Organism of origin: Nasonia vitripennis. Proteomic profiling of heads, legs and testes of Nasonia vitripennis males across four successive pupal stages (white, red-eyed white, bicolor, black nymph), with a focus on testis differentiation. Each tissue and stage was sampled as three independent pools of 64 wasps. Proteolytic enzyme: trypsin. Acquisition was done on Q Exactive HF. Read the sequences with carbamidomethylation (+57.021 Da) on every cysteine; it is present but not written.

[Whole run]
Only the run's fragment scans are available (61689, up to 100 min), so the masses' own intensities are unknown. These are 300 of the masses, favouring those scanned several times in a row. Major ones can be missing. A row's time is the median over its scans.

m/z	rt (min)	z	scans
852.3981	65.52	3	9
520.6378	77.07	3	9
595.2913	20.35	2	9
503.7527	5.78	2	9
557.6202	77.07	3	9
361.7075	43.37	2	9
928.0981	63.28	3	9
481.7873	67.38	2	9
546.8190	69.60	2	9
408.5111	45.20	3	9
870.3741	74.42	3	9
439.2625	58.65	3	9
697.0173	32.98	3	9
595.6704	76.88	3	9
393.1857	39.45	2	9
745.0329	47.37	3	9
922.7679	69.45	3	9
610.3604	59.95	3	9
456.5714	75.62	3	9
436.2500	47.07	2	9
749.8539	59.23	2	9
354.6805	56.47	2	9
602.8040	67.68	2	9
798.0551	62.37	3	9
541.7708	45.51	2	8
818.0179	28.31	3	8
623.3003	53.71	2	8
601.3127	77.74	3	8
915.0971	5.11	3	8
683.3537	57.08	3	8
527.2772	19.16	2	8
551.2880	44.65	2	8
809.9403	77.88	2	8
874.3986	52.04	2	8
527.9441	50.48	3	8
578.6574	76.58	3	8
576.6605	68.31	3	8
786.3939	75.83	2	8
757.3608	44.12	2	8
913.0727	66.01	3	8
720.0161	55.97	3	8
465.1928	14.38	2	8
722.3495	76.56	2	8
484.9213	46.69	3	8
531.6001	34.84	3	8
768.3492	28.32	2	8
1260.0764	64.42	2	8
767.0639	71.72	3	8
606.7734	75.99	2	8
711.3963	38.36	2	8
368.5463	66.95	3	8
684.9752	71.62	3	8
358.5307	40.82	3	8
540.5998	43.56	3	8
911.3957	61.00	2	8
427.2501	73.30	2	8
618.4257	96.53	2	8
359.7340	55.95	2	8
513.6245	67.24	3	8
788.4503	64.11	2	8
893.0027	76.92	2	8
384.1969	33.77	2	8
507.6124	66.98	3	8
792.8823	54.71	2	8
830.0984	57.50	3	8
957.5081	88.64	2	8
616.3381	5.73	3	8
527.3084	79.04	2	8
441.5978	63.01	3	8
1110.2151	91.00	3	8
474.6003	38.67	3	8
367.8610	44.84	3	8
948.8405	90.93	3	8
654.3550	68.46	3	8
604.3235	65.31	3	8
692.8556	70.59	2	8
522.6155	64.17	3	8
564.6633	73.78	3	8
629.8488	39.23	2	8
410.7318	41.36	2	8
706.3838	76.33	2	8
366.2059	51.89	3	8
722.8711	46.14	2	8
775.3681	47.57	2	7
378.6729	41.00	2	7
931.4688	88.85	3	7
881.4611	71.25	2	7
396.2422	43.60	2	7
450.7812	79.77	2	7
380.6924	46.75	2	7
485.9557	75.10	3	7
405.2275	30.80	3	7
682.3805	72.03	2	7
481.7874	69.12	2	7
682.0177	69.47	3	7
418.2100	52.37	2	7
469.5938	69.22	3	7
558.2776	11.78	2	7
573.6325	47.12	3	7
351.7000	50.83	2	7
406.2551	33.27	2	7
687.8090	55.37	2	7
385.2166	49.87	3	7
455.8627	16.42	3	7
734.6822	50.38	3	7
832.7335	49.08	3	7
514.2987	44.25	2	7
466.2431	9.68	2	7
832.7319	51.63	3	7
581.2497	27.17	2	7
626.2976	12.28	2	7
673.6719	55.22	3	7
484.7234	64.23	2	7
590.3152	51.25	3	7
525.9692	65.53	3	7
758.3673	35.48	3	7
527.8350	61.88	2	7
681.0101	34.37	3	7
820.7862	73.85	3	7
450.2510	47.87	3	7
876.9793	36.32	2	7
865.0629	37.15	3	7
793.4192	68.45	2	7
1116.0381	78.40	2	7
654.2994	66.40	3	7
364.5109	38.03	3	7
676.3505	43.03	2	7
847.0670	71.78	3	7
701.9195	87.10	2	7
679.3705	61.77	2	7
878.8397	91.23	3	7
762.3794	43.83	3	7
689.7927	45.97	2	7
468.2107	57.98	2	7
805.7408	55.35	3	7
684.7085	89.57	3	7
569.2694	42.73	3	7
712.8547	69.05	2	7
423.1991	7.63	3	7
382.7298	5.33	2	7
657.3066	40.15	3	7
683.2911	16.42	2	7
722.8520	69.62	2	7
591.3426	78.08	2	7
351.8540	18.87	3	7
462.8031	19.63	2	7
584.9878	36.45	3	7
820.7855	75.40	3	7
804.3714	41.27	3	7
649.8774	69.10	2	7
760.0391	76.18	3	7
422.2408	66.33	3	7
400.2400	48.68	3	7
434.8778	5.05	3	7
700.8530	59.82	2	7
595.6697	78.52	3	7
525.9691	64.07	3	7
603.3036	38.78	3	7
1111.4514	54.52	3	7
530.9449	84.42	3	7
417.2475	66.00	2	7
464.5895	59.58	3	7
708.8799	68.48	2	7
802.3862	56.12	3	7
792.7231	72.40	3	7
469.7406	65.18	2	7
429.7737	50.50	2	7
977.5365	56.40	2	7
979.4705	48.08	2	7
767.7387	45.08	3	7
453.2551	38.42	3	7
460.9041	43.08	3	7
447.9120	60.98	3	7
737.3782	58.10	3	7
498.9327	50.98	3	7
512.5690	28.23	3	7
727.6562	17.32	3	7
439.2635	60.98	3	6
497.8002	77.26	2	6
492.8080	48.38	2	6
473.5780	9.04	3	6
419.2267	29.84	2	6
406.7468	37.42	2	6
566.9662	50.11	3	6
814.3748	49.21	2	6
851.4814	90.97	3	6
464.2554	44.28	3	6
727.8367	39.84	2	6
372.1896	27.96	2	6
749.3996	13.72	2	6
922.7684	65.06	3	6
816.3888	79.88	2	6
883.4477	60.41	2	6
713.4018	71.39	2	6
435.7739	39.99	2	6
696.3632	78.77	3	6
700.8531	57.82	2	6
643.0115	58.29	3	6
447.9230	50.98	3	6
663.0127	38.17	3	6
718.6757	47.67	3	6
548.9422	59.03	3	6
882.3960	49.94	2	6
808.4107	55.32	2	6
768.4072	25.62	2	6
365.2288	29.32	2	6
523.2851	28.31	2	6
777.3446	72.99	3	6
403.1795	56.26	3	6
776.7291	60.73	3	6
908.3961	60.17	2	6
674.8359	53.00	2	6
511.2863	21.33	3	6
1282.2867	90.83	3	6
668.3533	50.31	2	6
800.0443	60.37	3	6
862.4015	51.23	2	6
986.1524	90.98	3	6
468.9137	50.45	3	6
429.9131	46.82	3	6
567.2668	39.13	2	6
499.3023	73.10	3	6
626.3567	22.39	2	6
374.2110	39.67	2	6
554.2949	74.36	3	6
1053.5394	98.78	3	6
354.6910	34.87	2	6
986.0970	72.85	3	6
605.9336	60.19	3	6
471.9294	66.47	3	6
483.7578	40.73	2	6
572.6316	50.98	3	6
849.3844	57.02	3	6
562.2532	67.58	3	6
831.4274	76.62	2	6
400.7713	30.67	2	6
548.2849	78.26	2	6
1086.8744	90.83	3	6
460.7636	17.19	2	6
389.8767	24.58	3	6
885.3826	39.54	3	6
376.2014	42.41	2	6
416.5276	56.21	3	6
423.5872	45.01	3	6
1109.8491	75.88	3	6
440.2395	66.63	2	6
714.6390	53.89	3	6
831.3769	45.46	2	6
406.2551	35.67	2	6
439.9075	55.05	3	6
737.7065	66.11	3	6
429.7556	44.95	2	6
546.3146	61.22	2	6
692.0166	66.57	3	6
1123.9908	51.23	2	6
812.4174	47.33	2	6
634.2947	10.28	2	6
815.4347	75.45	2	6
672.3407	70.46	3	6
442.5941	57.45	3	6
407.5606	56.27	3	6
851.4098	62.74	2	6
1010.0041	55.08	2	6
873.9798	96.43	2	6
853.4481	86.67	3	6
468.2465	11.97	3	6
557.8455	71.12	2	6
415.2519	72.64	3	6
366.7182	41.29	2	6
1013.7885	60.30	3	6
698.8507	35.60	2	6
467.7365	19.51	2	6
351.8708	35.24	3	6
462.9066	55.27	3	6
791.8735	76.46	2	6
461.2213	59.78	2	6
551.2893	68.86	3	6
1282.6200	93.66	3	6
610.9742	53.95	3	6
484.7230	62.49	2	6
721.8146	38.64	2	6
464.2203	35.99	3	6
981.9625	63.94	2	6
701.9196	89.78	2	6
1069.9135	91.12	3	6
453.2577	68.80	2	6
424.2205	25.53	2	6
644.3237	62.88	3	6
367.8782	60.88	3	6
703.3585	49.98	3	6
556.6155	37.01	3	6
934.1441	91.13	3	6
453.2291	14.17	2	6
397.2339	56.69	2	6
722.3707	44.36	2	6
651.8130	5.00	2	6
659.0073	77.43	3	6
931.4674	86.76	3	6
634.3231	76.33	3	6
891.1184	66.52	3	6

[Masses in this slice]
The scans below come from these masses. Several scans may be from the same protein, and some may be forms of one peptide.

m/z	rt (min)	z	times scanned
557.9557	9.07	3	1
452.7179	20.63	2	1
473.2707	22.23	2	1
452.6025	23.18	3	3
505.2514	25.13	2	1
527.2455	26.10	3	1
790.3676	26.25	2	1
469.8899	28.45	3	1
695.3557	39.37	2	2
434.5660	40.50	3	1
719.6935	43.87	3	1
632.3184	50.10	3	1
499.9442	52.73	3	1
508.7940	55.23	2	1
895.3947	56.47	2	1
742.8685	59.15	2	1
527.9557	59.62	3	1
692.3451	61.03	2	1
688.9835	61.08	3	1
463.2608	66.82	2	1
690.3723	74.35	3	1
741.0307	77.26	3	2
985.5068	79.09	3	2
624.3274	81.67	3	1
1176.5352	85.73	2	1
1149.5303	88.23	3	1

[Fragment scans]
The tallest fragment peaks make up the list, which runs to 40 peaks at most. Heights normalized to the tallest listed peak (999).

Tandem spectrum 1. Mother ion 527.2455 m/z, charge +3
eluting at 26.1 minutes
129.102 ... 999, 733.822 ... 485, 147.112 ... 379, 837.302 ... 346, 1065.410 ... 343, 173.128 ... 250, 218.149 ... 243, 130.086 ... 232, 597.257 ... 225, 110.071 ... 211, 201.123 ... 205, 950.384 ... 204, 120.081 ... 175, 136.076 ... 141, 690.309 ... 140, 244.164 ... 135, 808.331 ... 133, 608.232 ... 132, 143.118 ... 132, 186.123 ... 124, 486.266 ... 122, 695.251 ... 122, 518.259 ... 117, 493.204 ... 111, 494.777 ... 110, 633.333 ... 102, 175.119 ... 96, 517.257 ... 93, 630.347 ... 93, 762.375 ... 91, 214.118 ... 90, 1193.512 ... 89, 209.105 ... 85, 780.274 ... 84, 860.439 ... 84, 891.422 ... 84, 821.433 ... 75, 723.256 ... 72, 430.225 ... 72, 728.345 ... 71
Proposed sequence: ISSVKDLGGDDCDAK - near certain
Assigned peaks:
* 129.102 = y1-H2O
* 130.086 = y1-NH3
* 147.112 = y1
* 173.128 = a2
* 201.123 = b2
* 218.149 = y2
* 430.225 = internal-SVKD
* 493.204 = y4
* 597.257 = y11^2+
* 608.232 = y5
* 630.347 = b6
* 690.309 = y13^2+
* 723.256 = y6
* 733.822 = y14^2+
* 780.274 = y7
* 837.302 = y8
* 950.384 = y9
* 1065.410 = y10
* 1193.512 = y11

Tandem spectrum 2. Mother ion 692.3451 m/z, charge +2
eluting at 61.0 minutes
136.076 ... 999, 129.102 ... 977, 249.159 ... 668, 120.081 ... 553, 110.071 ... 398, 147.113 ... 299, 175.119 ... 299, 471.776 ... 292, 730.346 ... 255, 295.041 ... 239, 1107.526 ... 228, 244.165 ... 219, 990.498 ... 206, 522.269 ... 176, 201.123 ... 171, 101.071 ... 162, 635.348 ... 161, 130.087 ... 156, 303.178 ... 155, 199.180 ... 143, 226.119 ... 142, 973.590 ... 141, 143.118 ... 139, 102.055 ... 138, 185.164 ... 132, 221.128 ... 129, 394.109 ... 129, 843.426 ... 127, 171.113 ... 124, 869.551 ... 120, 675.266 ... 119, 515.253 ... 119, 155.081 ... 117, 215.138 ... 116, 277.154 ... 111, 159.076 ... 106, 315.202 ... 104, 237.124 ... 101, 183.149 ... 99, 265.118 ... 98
Proposed sequence: YIDEEVIFNNK - very likely
Assigned peaks:
* 102.055 = imm. E
* 120.081 = imm. F
* 129.102 = y1-H2O
* 130.087 = y1-NH3
* 136.076 = imm. Y
* 147.113 = y1
* 249.159 = a2
* 277.154 = b2
* 522.269 = y4
* 635.348 = y5
* 1107.526 = y9

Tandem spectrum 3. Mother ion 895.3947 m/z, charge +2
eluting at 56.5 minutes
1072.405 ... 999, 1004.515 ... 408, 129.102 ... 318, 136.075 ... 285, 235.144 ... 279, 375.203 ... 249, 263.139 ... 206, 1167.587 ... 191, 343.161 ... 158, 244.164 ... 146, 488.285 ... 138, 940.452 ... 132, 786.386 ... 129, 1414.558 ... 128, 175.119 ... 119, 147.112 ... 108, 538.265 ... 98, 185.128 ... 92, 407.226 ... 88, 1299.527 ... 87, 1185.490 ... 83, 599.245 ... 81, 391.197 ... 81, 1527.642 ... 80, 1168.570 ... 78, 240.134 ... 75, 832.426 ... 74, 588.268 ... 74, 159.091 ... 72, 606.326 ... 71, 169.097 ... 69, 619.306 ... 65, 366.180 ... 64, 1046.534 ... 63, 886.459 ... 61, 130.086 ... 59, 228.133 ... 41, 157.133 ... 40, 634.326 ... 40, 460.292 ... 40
Proposed sequence: VYLDNLPSCECYEK - near certain
Assigned peaks:
* 129.102 = y1-H2O
* 130.086 = y1-NH3
* 136.075 = imm. Y
* 147.112 = y1
* 228.133 = internal-NL
* 235.144 = a2
* 263.139 = b2
* 343.161 = internal-LDN
* 588.268 = b5-NH3
* 599.245 = y4
* 1072.405 = y8
* 1185.490 = y9
* 1299.527 = y10
* 1414.558 = y11
* 1527.642 = y12

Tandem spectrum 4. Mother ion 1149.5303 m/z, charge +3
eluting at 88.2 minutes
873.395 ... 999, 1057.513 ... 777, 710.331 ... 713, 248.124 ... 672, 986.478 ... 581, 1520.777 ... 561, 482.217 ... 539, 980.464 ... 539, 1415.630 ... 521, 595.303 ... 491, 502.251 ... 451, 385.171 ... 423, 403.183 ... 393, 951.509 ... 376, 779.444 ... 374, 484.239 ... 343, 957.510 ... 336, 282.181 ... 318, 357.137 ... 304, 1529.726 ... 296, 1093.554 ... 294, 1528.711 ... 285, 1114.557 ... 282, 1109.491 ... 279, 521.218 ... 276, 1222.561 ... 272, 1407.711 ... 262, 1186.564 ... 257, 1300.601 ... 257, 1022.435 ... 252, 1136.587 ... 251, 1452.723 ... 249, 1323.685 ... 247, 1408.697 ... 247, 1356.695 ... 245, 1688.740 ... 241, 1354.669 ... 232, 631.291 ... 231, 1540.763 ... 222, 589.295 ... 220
Proposed sequence: LLIDCYTDDLFTVDDNYTRVDYTIGDTTQ at M+1 - toss-up
Assigned peaks:
* 248.124 = y2
* 521.218 = y5
* 1109.491 = b9
* 1222.561 = b10

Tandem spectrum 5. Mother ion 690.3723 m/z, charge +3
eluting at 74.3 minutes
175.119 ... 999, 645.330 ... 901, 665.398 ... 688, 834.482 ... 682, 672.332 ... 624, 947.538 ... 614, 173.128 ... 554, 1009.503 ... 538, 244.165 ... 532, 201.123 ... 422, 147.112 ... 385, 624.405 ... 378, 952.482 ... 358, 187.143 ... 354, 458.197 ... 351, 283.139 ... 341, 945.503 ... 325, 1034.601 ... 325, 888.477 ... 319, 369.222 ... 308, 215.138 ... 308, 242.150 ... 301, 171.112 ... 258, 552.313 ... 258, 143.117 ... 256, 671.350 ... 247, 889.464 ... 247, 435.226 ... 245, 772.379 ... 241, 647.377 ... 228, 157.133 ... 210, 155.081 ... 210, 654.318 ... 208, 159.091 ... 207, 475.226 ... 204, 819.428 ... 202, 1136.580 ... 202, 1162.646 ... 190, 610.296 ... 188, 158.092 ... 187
Proposed sequence: HTVTLLPGAGIGPELM(ox)GYVK - very likely
Assigned peaks:
* 147.112 = y1
* 242.150 = internal-AGI
* 283.139 = internal-PGAG
* 552.313 = b5
* 645.330 = y13-H2O^2+
* 665.398 = b6
* 888.477 = y8-CH4SO
* 945.503 = y9-CH4SO
* 947.538 = b10
* 952.482 = y8
* 1009.503 = y9

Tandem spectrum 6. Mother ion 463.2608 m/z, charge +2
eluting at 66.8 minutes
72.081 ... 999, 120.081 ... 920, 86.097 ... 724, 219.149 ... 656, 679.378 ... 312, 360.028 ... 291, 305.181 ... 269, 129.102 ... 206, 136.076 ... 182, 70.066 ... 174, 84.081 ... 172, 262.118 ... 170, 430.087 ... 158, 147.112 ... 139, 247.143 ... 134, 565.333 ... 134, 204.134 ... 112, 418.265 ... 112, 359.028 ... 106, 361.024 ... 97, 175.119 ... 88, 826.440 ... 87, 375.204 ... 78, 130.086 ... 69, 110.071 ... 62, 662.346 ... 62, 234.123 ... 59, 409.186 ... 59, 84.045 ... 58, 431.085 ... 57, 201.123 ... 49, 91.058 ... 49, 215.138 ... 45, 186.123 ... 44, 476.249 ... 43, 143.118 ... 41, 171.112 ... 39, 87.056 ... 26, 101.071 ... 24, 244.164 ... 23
Proposed sequence: VFNFLTGK - near certain
Assigned peaks:
* 72.081 = imm. V
* 84.081 = imm. K-NH3
* 86.097 = imm. L/I
* 87.056 = imm. N
* 120.081 = imm. F
* 129.102 = y1-H2O
* 130.086 = y1-NH3
* 147.112 = y1
* 186.123 = y2-H2O
* 201.123 = y4-NH3^2+
* 204.134 = y2
* 215.138 = internal-LT
* 219.149 = a2
* 234.123 = internal-FN-CO
* 247.143 = b2
* 262.118 = internal-FN
* 305.181 = y3
* 375.204 = internal-NFL
* 409.186 = internal-FNF
* 418.265 = y4
* 476.249 = internal-NFLT
* 565.333 = y5
* 662.346 = y6-NH3
* 679.378 = y6
* 826.440 = y7

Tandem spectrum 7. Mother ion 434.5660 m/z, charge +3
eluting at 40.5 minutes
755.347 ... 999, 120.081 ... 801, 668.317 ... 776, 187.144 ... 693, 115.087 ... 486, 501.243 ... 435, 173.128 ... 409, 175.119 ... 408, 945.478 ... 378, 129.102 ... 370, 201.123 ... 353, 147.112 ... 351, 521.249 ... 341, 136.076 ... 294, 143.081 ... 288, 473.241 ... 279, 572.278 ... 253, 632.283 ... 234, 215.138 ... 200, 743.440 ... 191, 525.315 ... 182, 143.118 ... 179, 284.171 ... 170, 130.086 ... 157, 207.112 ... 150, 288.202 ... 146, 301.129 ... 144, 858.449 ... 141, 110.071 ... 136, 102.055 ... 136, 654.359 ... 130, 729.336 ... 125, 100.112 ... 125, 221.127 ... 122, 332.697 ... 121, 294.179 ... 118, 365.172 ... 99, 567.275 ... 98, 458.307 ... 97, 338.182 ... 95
Proposed sequence: AATLSGFEIQHK - near certain
Assigned peaks:
* 102.055 = imm. E
* 110.071 = imm. H
* 115.087 = a2
* 120.081 = imm. F
* 129.102 = y1-H2O
* 130.086 = y1-NH3
* 143.081 = b2
* 147.112 = y1
* 284.171 = y2
* 473.241 = y8^2+
* 525.315 = y4
* 654.359 = y5
* 858.449 = y7
* 945.478 = y8

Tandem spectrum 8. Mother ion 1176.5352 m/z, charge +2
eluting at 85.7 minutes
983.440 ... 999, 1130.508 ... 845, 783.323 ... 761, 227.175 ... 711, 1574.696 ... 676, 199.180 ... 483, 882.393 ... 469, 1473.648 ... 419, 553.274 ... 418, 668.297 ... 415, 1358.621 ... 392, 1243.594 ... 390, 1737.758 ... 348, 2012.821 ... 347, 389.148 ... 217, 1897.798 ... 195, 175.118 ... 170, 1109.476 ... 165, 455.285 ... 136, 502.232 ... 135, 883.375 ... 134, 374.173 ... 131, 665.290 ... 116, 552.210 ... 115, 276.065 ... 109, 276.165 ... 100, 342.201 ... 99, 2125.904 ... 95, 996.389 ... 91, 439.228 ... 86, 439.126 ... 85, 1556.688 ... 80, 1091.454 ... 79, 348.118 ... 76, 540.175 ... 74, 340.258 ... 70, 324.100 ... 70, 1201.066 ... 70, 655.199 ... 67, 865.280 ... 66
Proposed sequence: LLIDCYTDDLFTVDDNYTR - near certain
Assigned peaks:
* 175.118 = y1
* 199.180 = a2
* 227.175 = b2
* 276.065 = internal-DC
* 276.165 = y2
* 324.100 = internal-CY
* 340.258 = b3
* 342.201 = internal-LID
* 389.148 = internal-IDC
* 439.126 = internal-DCY
* 439.228 = y3
* 455.285 = b4
* 502.232 = internal-LIDC
* 540.175 = internal-DCYT
* 552.210 = internal-IDCY
* 553.274 = y4
* 668.297 = y5
* 783.323 = y6
* 882.393 = y7
* 983.440 = y8
* 1109.476 = b9
* 1130.508 = y9
* 1243.594 = y10
* 1358.621 = y11
* 1473.648 = y12
* 1556.688 = y13-H2O
* 1574.696 = y13
* 1737.758 = y14
* 1897.798 = y15
* 2012.821 = y16
* 2125.904 = y17

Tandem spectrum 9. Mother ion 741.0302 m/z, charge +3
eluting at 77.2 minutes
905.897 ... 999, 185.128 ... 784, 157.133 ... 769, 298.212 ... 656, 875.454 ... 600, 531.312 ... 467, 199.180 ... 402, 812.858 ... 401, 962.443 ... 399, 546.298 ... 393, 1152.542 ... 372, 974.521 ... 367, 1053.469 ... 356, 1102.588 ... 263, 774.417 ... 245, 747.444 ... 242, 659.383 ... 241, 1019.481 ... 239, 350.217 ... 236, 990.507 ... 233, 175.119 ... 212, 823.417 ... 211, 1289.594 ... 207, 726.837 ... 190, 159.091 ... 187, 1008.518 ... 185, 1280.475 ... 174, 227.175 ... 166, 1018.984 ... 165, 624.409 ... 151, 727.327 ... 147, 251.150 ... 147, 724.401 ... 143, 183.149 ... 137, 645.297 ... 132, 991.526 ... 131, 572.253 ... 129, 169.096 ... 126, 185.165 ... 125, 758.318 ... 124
Proposed sequence: AIIIWGDYHVDDYEPTSVK - near certain
Assigned peaks:
* 157.133 = a2
* 159.091 = imm. W
* 185.128 = b2
* 199.180 = internal-II-CO
* 227.175 = internal-II
* 298.212 = b3
* 531.312 = y5
* 645.297 = y11^2+
* 726.837 = y12^2+
* 812.858 = y14^2+
* 823.417 = y7
* 905.897 = y15^2+
* 962.443 = y16^2+
* 1018.984 = y17^2+
* 1019.481 = y17^2+ isotope
* 1053.469 = y9
* 1152.542 = y10
* 1289.594 = y11
Probable co-eluting peptide: IHVPLTMESIQVTDLGTNVR, 3+, precursor 741.73. Ions: y1 175.119, b2 251.150, b3 350.217, y5 546.298, y6 659.383, y8 875.454, y9 974.521, b9 1008.518, y10 1102.588

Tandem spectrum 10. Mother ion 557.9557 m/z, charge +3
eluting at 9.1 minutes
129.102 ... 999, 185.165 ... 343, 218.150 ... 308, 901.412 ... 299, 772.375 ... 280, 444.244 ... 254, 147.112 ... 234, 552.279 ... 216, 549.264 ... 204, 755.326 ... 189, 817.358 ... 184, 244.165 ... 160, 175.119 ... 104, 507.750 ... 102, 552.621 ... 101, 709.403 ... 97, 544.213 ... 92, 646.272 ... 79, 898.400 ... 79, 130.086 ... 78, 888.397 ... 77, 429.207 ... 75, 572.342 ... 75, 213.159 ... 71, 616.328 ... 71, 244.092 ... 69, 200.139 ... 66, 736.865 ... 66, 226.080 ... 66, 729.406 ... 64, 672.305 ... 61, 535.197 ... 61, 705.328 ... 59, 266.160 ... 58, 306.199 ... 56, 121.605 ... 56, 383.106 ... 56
Proposed sequence: KANDQEEKLEDKPK - near certain
Assigned peaks:
* 129.102 = y1-H2O
* 130.086 = y1-NH3
* 147.112 = y1
* 200.139 = b2
* 244.165 = y2
* 429.207 = b4
* 552.279 = precursor-NH3^3+
* 616.328 = y5
* 729.406 = y6
* 736.865 = y12^2+
* 772.375 = y13^2+

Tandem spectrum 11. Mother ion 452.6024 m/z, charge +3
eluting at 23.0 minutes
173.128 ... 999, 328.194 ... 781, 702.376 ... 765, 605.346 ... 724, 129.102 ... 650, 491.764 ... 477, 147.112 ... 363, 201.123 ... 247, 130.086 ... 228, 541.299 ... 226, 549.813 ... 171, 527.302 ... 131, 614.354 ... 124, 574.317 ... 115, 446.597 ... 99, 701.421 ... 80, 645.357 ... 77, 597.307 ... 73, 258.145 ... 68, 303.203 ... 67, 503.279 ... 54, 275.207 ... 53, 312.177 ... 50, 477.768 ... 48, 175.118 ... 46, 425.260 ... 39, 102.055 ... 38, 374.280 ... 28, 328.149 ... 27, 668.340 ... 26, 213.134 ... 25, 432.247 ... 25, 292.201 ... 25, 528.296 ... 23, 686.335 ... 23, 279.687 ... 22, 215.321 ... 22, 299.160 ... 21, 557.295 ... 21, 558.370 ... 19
Proposed sequence: no peptide assigned

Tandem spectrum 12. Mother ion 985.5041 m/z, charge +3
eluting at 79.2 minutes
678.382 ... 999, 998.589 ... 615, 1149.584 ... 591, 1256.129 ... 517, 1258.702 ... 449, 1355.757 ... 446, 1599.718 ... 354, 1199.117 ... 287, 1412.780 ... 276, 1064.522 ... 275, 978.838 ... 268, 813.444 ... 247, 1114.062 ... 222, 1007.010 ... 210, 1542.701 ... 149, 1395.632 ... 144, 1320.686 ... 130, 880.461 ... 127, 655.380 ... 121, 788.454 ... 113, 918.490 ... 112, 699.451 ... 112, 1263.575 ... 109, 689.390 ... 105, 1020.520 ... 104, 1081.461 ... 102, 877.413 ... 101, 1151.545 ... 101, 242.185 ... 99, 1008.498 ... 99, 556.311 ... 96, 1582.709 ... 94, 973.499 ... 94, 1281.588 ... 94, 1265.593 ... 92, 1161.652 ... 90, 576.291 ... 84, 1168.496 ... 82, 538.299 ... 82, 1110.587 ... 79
Proposed sequence: SEPWHTTNQSINFGPPYPIVINSEVK - very likely
Assigned peaks:
* 678.382 = y12^2+
* 689.390 = y6
* 788.454 = y7
* 998.589 = y9
* 1081.461 = b9
* 1161.652 = y10
* 1168.496 = b10
* 1258.702 = y11
* 1263.575 = b11-H2O
* 1281.588 = b11
* 1355.757 = y12
* 1395.632 = b12
* 1412.780 = y13
* 1542.701 = b13
* 1582.709 = b14-NH3
* 1599.718 = b14

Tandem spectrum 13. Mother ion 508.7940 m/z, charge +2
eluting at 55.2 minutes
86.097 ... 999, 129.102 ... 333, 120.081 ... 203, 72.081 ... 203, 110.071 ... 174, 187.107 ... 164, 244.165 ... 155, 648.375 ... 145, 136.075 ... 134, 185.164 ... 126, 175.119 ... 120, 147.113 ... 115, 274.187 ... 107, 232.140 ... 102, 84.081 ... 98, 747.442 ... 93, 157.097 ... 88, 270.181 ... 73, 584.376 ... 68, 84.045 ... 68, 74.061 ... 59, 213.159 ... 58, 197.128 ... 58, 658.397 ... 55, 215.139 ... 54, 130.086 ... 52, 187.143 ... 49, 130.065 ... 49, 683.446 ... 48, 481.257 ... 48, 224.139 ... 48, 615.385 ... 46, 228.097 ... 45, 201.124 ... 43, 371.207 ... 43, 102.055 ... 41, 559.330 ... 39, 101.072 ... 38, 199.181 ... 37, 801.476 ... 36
Proposed sequence: GSTLVMAIPK - very likely
Assigned peaks:
* 72.081 = imm. V
* 74.061 = imm. T
* 84.081 = imm. K-NH3
* 86.097 = imm. L/I
* 129.102 = y1-H2O
* 130.086 = y1-NH3
* 147.113 = y1
* 228.097 = b3-H2O
* 244.165 = y2
* 559.330 = y5
* 658.397 = y6

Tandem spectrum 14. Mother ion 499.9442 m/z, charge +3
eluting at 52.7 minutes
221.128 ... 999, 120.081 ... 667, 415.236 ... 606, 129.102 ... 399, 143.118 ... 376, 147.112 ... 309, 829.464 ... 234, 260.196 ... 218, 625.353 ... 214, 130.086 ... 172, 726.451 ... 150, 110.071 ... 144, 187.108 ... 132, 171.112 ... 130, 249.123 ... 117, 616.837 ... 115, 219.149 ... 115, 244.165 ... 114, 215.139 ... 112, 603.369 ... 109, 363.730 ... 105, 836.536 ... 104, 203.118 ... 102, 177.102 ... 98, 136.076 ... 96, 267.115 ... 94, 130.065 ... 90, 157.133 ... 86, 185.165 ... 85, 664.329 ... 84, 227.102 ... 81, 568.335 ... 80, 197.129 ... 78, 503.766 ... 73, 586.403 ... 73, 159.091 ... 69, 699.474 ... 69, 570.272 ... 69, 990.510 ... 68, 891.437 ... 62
Proposed sequence: TFNNGQHLLNVLK - near certain
Assigned peaks:
* 110.071 = imm. H
* 120.081 = imm. F
* 129.102 = y1-H2O
* 130.086 = y1-NH3
* 147.112 = y1
* 221.128 = a2
* 249.123 = b2
* 260.196 = y2
* 568.335 = y10^2+
* 616.837 = y11-NH3^2+
* 625.353 = y11^2+
* 699.474 = y6
* 836.536 = y7

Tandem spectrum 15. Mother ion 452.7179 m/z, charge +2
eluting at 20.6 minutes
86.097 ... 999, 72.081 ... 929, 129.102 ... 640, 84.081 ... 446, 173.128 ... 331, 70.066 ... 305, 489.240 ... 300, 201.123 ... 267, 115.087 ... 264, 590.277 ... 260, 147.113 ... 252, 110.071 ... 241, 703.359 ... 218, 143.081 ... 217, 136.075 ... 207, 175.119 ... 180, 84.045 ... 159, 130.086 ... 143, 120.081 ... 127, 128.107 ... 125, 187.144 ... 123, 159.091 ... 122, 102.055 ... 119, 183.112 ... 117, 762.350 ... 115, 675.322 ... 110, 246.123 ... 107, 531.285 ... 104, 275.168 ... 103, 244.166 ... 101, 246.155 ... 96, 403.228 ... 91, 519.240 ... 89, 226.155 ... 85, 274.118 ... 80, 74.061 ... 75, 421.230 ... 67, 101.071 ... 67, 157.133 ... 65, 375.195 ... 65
Proposed sequence: AASWNEAR - near certain
Assigned peaks:
* 84.045 = imm. E-H2O
* 102.055 = imm. E
* 115.087 = a2
* 143.081 = b2
* 159.091 = imm. W
* 175.119 = y1
* 246.155 = y2
* 375.195 = y3
* 489.240 = y4
* 675.322 = y5
* 762.350 = y6
Probable co-eluting peptide: VTLAEDGAK, 2+, precursor 452.24. Ions: y1 147.113, b2 201.123, y3 275.168, y5 519.240, y6 590.277, y7 703.359

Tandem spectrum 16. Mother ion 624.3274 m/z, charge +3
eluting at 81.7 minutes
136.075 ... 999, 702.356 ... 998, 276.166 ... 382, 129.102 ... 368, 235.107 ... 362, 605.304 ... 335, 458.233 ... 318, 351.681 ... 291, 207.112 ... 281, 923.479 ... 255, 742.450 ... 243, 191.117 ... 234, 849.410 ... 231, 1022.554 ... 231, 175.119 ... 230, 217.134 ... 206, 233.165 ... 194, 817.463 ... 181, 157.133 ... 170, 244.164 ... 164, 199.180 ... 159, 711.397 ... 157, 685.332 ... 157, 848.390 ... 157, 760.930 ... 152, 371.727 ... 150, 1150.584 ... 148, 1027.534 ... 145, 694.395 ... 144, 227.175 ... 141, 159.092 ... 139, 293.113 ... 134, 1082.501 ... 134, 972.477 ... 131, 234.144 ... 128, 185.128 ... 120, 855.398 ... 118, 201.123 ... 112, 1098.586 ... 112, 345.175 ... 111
Proposed sequence: FIKEYLEVFPFGPER - very likely
Assigned peaks:
* 136.075 = imm. Y
* 175.119 = y1
* 233.165 = a2
* 293.113 = internal-EY
* 351.681 = y6^2+
* 458.233 = y4
* 605.304 = y5
* 685.332 = y6-NH3
* 702.356 = y6
* 923.479 = b7
* 1022.554 = b8

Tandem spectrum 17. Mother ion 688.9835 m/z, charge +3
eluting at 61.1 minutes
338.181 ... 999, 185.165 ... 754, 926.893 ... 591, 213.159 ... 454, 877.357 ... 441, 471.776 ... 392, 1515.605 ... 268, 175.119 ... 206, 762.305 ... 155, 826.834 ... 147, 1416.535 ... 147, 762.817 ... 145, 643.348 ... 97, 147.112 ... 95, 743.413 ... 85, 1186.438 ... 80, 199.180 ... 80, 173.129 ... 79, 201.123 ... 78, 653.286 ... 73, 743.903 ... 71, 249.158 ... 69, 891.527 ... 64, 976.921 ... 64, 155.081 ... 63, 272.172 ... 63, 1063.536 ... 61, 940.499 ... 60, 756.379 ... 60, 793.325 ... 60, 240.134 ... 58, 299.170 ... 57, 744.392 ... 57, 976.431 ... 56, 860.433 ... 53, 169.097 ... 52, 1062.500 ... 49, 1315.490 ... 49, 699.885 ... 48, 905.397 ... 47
Proposed sequence: LVVTEFECYRDEADYR - near certain
Assigned peaks:
* 173.129 = internal-VT-CO
* 175.119 = y1
* 185.165 = a2
* 201.123 = internal-VT
* 213.159 = b2
* 338.181 = y2
* 653.286 = y5
* 762.305 = y11^2+
* 826.834 = y12^2+
* 877.357 = y13^2+
* 926.893 = y14^2+
* 976.431 = y15^2+

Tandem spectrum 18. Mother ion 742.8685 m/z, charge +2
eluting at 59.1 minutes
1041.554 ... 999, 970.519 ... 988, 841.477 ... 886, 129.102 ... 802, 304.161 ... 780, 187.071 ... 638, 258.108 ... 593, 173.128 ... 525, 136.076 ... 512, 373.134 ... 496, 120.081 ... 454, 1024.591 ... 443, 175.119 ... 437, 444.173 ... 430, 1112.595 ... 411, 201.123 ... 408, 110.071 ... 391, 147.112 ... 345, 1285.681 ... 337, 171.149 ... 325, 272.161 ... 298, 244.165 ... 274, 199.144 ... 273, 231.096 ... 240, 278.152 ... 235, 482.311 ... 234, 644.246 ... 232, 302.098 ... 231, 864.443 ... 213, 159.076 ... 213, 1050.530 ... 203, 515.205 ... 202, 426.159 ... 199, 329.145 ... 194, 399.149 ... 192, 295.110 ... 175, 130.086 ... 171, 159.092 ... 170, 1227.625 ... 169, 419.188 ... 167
Proposed sequence: ADADAAEVPLIDER - near certain
Assigned peaks:
* 159.076 = a2
* 175.119 = y1
* 187.071 = b2
* 258.108 = b3
* 302.098 = internal-DAD
* 304.161 = y2
* 329.145 = internal-ADAA
* 373.134 = b4
* 419.188 = y3
* 426.159 = b5-H2O
* 444.173 = b5
* 515.205 = b6
* 644.246 = b7
* 841.477 = y7
* 970.519 = y8
* 1041.554 = y9
* 1112.595 = y10
* 1227.625 = y11

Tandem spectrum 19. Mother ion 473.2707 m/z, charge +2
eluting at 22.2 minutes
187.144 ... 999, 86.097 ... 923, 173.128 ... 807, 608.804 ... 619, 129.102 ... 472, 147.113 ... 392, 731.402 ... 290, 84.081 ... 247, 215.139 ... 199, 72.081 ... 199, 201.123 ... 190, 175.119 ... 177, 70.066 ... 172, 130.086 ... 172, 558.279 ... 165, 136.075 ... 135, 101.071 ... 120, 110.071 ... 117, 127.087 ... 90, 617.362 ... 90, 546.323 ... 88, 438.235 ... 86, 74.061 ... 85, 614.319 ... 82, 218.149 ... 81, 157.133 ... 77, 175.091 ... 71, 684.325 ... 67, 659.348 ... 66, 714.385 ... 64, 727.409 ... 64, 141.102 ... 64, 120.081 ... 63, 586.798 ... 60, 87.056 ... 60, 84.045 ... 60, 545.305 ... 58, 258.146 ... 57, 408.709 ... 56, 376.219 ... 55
Proposed sequence: TINAGIQTK - near certain
Assigned peaks:
* 74.061 = a1
* 84.045 = imm. Q-NH3
* 84.081 = imm. K-NH3
* 86.097 = imm. L/I
* 87.056 = imm. N
* 101.071 = imm. Q
* 129.102 = y1-H2O
* 130.086 = y1-NH3
* 147.113 = y1
* 187.144 = a2
* 215.139 = b2
* 376.219 = y3
* 546.323 = y5
* 617.362 = y6
* 731.402 = y7

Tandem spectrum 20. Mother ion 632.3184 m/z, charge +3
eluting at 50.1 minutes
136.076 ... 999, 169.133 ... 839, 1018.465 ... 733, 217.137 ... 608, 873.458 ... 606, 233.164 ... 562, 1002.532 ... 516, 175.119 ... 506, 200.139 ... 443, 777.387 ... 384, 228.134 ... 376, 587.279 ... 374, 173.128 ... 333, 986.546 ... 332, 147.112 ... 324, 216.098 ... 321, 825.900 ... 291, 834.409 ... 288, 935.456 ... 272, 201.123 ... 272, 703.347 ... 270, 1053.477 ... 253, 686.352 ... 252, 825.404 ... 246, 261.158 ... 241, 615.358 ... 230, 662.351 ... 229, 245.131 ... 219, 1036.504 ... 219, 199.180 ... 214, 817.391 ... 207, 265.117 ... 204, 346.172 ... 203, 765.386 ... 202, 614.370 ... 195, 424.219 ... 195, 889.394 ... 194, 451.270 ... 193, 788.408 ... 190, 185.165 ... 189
Proposed sequence: GGLNTEEAHLGIHDLYR - near certain
Assigned peaks:
* 136.076 = imm. Y
* 175.119 = y1
* 200.139 = a3
* 228.134 = b3
* 451.270 = y3
* 662.351 = y11^2+
* 703.347 = y5
* 777.387 = y13^2+
* 825.404 = y14-H2O^2+
* 825.900 = y14-NH3^2+
* 834.409 = y14^2+
* 873.458 = y7
* 986.546 = y8

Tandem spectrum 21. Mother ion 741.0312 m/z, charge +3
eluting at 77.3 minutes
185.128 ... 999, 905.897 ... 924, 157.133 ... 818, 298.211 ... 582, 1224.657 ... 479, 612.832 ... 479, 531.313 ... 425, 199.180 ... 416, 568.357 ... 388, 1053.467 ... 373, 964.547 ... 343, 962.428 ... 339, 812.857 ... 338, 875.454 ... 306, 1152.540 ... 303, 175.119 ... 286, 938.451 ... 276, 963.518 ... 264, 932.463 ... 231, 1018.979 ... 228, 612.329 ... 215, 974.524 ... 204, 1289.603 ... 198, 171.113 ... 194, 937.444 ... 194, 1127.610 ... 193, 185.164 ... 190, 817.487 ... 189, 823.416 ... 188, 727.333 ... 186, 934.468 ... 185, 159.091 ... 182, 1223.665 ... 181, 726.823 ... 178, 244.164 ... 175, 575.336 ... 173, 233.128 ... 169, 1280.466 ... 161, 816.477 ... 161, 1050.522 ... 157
The same precursor as scan 9 and at about the same time. Shared peaks include that scan's y9, y10, y11, y12^2+, y14^2+, y15^2+, y16^2+ and y17^2+.
Proposed sequence: AIIIWGDYHVDDYEPTSVK - near certain
Assigned peaks:
* 157.133 = a2
* 159.091 = imm. W
* 185.128 = b2
* 298.211 = b3
* 531.313 = y5
* 726.823 = y12^2+
* 812.857 = y14^2+
* 823.416 = y7
* 905.897 = y15^2+
* 938.451 = y8
* 962.428 = y16^2+
* 1018.979 = y17^2+
* 1053.467 = y9
* 1152.540 = y10
* 1289.603 = y11

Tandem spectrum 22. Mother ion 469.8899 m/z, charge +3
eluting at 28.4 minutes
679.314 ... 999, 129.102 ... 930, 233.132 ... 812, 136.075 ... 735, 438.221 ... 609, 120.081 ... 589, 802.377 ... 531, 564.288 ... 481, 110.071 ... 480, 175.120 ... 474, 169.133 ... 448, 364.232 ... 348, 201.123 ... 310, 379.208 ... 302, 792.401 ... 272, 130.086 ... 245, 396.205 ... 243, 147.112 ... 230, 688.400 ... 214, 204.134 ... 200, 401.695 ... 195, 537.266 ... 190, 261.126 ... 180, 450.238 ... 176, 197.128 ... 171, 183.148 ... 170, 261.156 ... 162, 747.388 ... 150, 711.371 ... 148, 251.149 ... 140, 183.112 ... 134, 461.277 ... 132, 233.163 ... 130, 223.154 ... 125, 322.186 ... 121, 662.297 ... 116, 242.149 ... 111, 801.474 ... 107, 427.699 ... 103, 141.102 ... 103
Proposed sequence: NGYYNSHIFHR - toss-up
Assigned peaks:
* 110.071 = imm. H
* 120.081 = imm. F
* 136.075 = imm. Y
* 175.120 = y1
* 537.266 = y8^2+
Probable co-eluting peptide: M(ox)LDNAGFR, 2+, precursor 470.22. Ions: b2 261.126, y2 322.186, y3 379.208, y5 564.288, y6 679.314, y7 792.401

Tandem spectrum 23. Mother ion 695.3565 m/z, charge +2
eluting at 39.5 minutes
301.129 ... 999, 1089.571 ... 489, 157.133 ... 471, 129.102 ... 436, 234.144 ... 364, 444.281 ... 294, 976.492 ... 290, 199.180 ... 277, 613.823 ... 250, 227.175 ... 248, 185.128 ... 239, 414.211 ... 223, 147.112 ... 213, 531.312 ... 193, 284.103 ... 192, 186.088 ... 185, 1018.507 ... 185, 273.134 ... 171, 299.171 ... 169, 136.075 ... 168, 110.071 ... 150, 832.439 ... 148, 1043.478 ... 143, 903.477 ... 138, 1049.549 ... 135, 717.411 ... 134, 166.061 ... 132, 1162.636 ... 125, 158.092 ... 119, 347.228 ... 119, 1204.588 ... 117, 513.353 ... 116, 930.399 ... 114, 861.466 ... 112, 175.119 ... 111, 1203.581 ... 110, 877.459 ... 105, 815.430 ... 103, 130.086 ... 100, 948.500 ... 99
Proposed sequence: YHIDTEGNIISK - near certain
Assigned peaks:
* 110.071 = imm. H
* 129.102 = y1-H2O
* 130.086 = y1-NH3
* 136.075 = imm. Y
* 147.112 = y1
* 199.180 = internal-II-CO
* 227.175 = internal-II
* 234.144 = y2
* 273.134 = a2
* 301.129 = b2
* 347.228 = y3
* 414.211 = b3
* 613.823 = y11^2+
* 861.466 = y8
* 930.399 = b8
* 976.492 = y9
* 1043.478 = b9
* 1089.571 = y10

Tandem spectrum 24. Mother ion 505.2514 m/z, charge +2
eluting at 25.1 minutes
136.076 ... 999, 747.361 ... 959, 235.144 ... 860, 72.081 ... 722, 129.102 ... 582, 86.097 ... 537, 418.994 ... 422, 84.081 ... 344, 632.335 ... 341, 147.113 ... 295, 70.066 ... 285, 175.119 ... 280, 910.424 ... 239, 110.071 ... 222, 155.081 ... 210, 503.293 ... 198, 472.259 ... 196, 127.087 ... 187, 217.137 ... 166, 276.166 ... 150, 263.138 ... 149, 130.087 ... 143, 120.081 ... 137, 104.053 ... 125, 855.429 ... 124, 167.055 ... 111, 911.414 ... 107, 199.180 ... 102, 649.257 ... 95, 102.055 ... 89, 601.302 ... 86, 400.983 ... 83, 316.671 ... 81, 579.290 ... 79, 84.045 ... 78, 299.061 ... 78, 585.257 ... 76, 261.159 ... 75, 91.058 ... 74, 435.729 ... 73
Proposed sequence: VYDESLQR - near certain
Assigned peaks:
* 72.081 = imm. V
* 84.045 = imm. E-H2O
* 86.097 = imm. L/I
* 102.055 = imm. E
* 136.076 = imm. Y
* 175.119 = y1
* 235.144 = a2
* 263.138 = b2
* 316.671 = y5^2+
* 503.293 = y4
* 632.335 = y5
* 747.361 = y6
* 910.424 = y7

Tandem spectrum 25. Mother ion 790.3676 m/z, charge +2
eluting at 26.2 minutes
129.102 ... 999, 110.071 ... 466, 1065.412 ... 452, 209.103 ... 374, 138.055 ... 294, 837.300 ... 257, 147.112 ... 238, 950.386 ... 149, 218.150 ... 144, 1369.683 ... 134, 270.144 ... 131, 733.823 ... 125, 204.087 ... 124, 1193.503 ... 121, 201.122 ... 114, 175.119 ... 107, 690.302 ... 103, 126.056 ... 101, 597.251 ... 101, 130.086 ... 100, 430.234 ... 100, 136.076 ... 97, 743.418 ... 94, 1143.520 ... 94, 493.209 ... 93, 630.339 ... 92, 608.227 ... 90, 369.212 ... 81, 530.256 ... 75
The same neutral mass as scan 1, in a different charge state and at about the same time. The peaks in common include that scan's y5, y8, y9, y10, y11, y11^2+, y13^2+ and y14^2+.
Proposed sequence: ISSVKDLGGDDCDAK - near certain
Assigned peaks:
* 129.102 = y1-H2O
* 130.086 = y1-NH3
* 147.112 = y1
* 201.122 = b2
* 218.150 = y2
* 270.144 = b3-H2O
* 369.212 = b4-H2O
* 493.209 = y4
* 597.251 = y11^2+
* 608.227 = y5
* 630.339 = b6
* 690.302 = y13^2+
* 733.823 = y14^2+
* 743.418 = b7
* 837.300 = y8
* 950.386 = y9
* 1065.412 = y10
* 1193.503 = y11

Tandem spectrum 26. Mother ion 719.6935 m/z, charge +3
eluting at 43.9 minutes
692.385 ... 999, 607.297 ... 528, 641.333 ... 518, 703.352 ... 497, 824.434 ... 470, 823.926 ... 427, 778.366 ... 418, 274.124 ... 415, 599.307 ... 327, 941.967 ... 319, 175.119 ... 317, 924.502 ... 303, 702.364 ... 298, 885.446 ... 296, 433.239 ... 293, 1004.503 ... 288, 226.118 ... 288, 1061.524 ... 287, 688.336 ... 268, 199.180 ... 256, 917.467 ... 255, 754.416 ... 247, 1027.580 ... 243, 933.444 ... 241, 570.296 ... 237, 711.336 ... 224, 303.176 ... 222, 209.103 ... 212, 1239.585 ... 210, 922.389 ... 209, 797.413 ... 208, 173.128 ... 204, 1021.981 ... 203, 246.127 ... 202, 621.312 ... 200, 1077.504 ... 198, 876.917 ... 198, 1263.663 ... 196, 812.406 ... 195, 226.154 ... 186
Proposed sequence: no peptide assigned

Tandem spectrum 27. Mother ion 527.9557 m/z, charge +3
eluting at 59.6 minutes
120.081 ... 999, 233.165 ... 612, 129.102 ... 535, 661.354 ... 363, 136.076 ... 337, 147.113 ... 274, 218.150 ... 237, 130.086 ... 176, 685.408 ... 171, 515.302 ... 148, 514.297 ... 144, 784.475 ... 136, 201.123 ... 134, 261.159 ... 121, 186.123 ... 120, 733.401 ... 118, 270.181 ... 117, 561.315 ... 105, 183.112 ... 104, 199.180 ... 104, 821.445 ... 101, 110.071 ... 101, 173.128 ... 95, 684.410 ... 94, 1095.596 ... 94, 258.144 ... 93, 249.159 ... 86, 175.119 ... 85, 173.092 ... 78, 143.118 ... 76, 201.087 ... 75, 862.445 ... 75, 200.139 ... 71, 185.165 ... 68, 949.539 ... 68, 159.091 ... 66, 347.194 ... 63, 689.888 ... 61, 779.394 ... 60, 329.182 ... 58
Proposed sequence: FIAETAKDVFIEAK - near certain
Assigned peaks:
* 120.081 = imm. F
* 129.102 = y1-H2O
* 130.086 = y1-NH3
* 147.113 = y1
* 173.092 = internal-TA
* 200.139 = y2-H2O
* 201.087 = internal-AE
* 201.123 = y2-NH3
* 218.150 = y2
* 233.165 = a2
* 261.159 = b2
* 329.182 = y3-H2O
* 347.194 = y3
* 561.315 = y10^2+
* 661.354 = y12^2+
* 821.445 = y7
* 949.539 = y8

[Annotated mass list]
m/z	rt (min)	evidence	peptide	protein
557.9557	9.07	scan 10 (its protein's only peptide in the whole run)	KANDQEEKLEDKPK	Pre-mRNA-splicing factor SLU7 (A0A7M7G4W6) (rests on one peptide)
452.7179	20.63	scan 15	AASWNEAR	C-type lectin domain-containing protein (A0A7M7Q8U1)
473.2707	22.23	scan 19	TINAGIQTK	Isopropylmalate dehydrogenase-like domain-containing protein (A0A7M7G1W7)
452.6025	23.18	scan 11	unassigned	-
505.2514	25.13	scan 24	VYDESLQR	peptidylprolyl isomerase (A0A7M7G7L8)
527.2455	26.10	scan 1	ISSVKDLGGDDCDAK	Uncharacterized protein (A0A7M7LL76)
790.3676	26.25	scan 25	ISSVKDLGGDDCDAK	Uncharacterized protein (A0A7M7LL76)
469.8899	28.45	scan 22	NGYYNSHIFHR (uncertain)	peptidylprolyl isomerase (A0A7M7G7L8), if the peptide is right
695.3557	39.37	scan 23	YHIDTEGNIISK	Uncharacterized protein (A0A7M7LL76)
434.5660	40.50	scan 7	AATLSGFEIQHK	Isopropylmalate dehydrogenase-like domain-containing protein (A0A7M7G1W7)
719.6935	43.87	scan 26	unassigned	-
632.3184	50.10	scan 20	GGLNTEEAHLGIHDLYR	C-type lectin domain-containing protein (A0A7M7Q8U1)
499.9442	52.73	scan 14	TFNNGQHLLNVLK	Uncharacterized protein (A0A7M7LL76)
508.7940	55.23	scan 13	GSTLVMAIPK	Elongator complex protein 1 (A0A7M7QTJ8)
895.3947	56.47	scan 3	VYLDNLPSCECYEK	peptidylprolyl isomerase (A0A7M7G7L8)
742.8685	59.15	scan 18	ADADAAEVPLIDER	Queuosine 5'-phosphate N-glycosylase/hydrolase (A0A7M7TAE3)
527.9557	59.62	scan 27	FIAETAKDVFIEAK	Queuosine 5'-phosphate N-glycosylase/hydrolase (A0A7M7TAE3)
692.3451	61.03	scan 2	YIDEEVIFNNK	Elongator complex protein 1 (A0A7M7QTJ8)
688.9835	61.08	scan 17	LVVTEFECYRDEADYR	Queuosine 5'-phosphate N-glycosylase/hydrolase (A0A7M7TAE3)
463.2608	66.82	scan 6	VFNFLTGK	peptidylprolyl isomerase (A0A7M7G7L8)
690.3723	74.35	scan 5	HTVTLLPGAGIGPELM(ox)GYVK	Isopropylmalate dehydrogenase-like domain-containing protein (A0A7M7G1W7)
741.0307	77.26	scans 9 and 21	AIIIWGDYHVDDYEPTSVK	Uncharacterized protein (A0A7M7LL76)
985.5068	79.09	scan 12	SEPWHTTNQSINFGPPYPIVINSEVK	Uncharacterized protein (A0A7M7LL76)
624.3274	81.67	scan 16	FIKEYLEVFPFGPER	Uncharacterized protein (A0A7M7LL76)
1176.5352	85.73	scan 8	LLIDCYTDDLFTVDDNYTR	Uncharacterized protein (A0A7M7LL76)
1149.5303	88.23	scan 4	LLIDCYTDDLFTVDDNYTRVDYTIGDTTQ at M+1 (uncertain)	Uncharacterized protein (A0A7M7LL76), if the peptide is right

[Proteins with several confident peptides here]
- Scans 1, 8, 9, 12, 14, 16, 21, 23 and 25: 7 peptides of Uncharacterized protein (100115174, A0A7M7LL76). These scans cover residues 98-131, 187-224, 333-345, 352-366 and 404-422 of its 432 residues. Scan 4 may belong here too.
- Scans 2 and 13: 2 peptides of Elongator complex protein 1 (A0A7M7QTJ8). These scans cover residues 57-67 and 678-687 of its 1321 residues.
- Scans 3, 6 and 24: 3 peptides of peptidylprolyl isomerase (100122629, A0A7M7G7L8). These scans cover residues 40-53, 274-281 and 285-292 of its 612 residues. Scan 22 may belong here too.
- Scans 5, 7 and 19: 3 peptides of Isopropylmalate dehydrogenase-like domain-containing protein (100115918, A0A7M7G1W7). These scans cover residues 24-35, 54-73 and 354-362 of its 386 residues.
- Scans 15 and 20: 2 peptides of C-type lectin domain-containing protein (A0A7M7Q8U1). These scans cover residues 211-218 and 253-269 of its 335 residues.
- Scans 17, 18 and 27: 3 peptides of Queuosine 5'-phosphate N-glycosylase/hydrolase (A0A7M7TAE3). These scans cover residues 15-28, 134-147 and 183-198 of its 362 residues.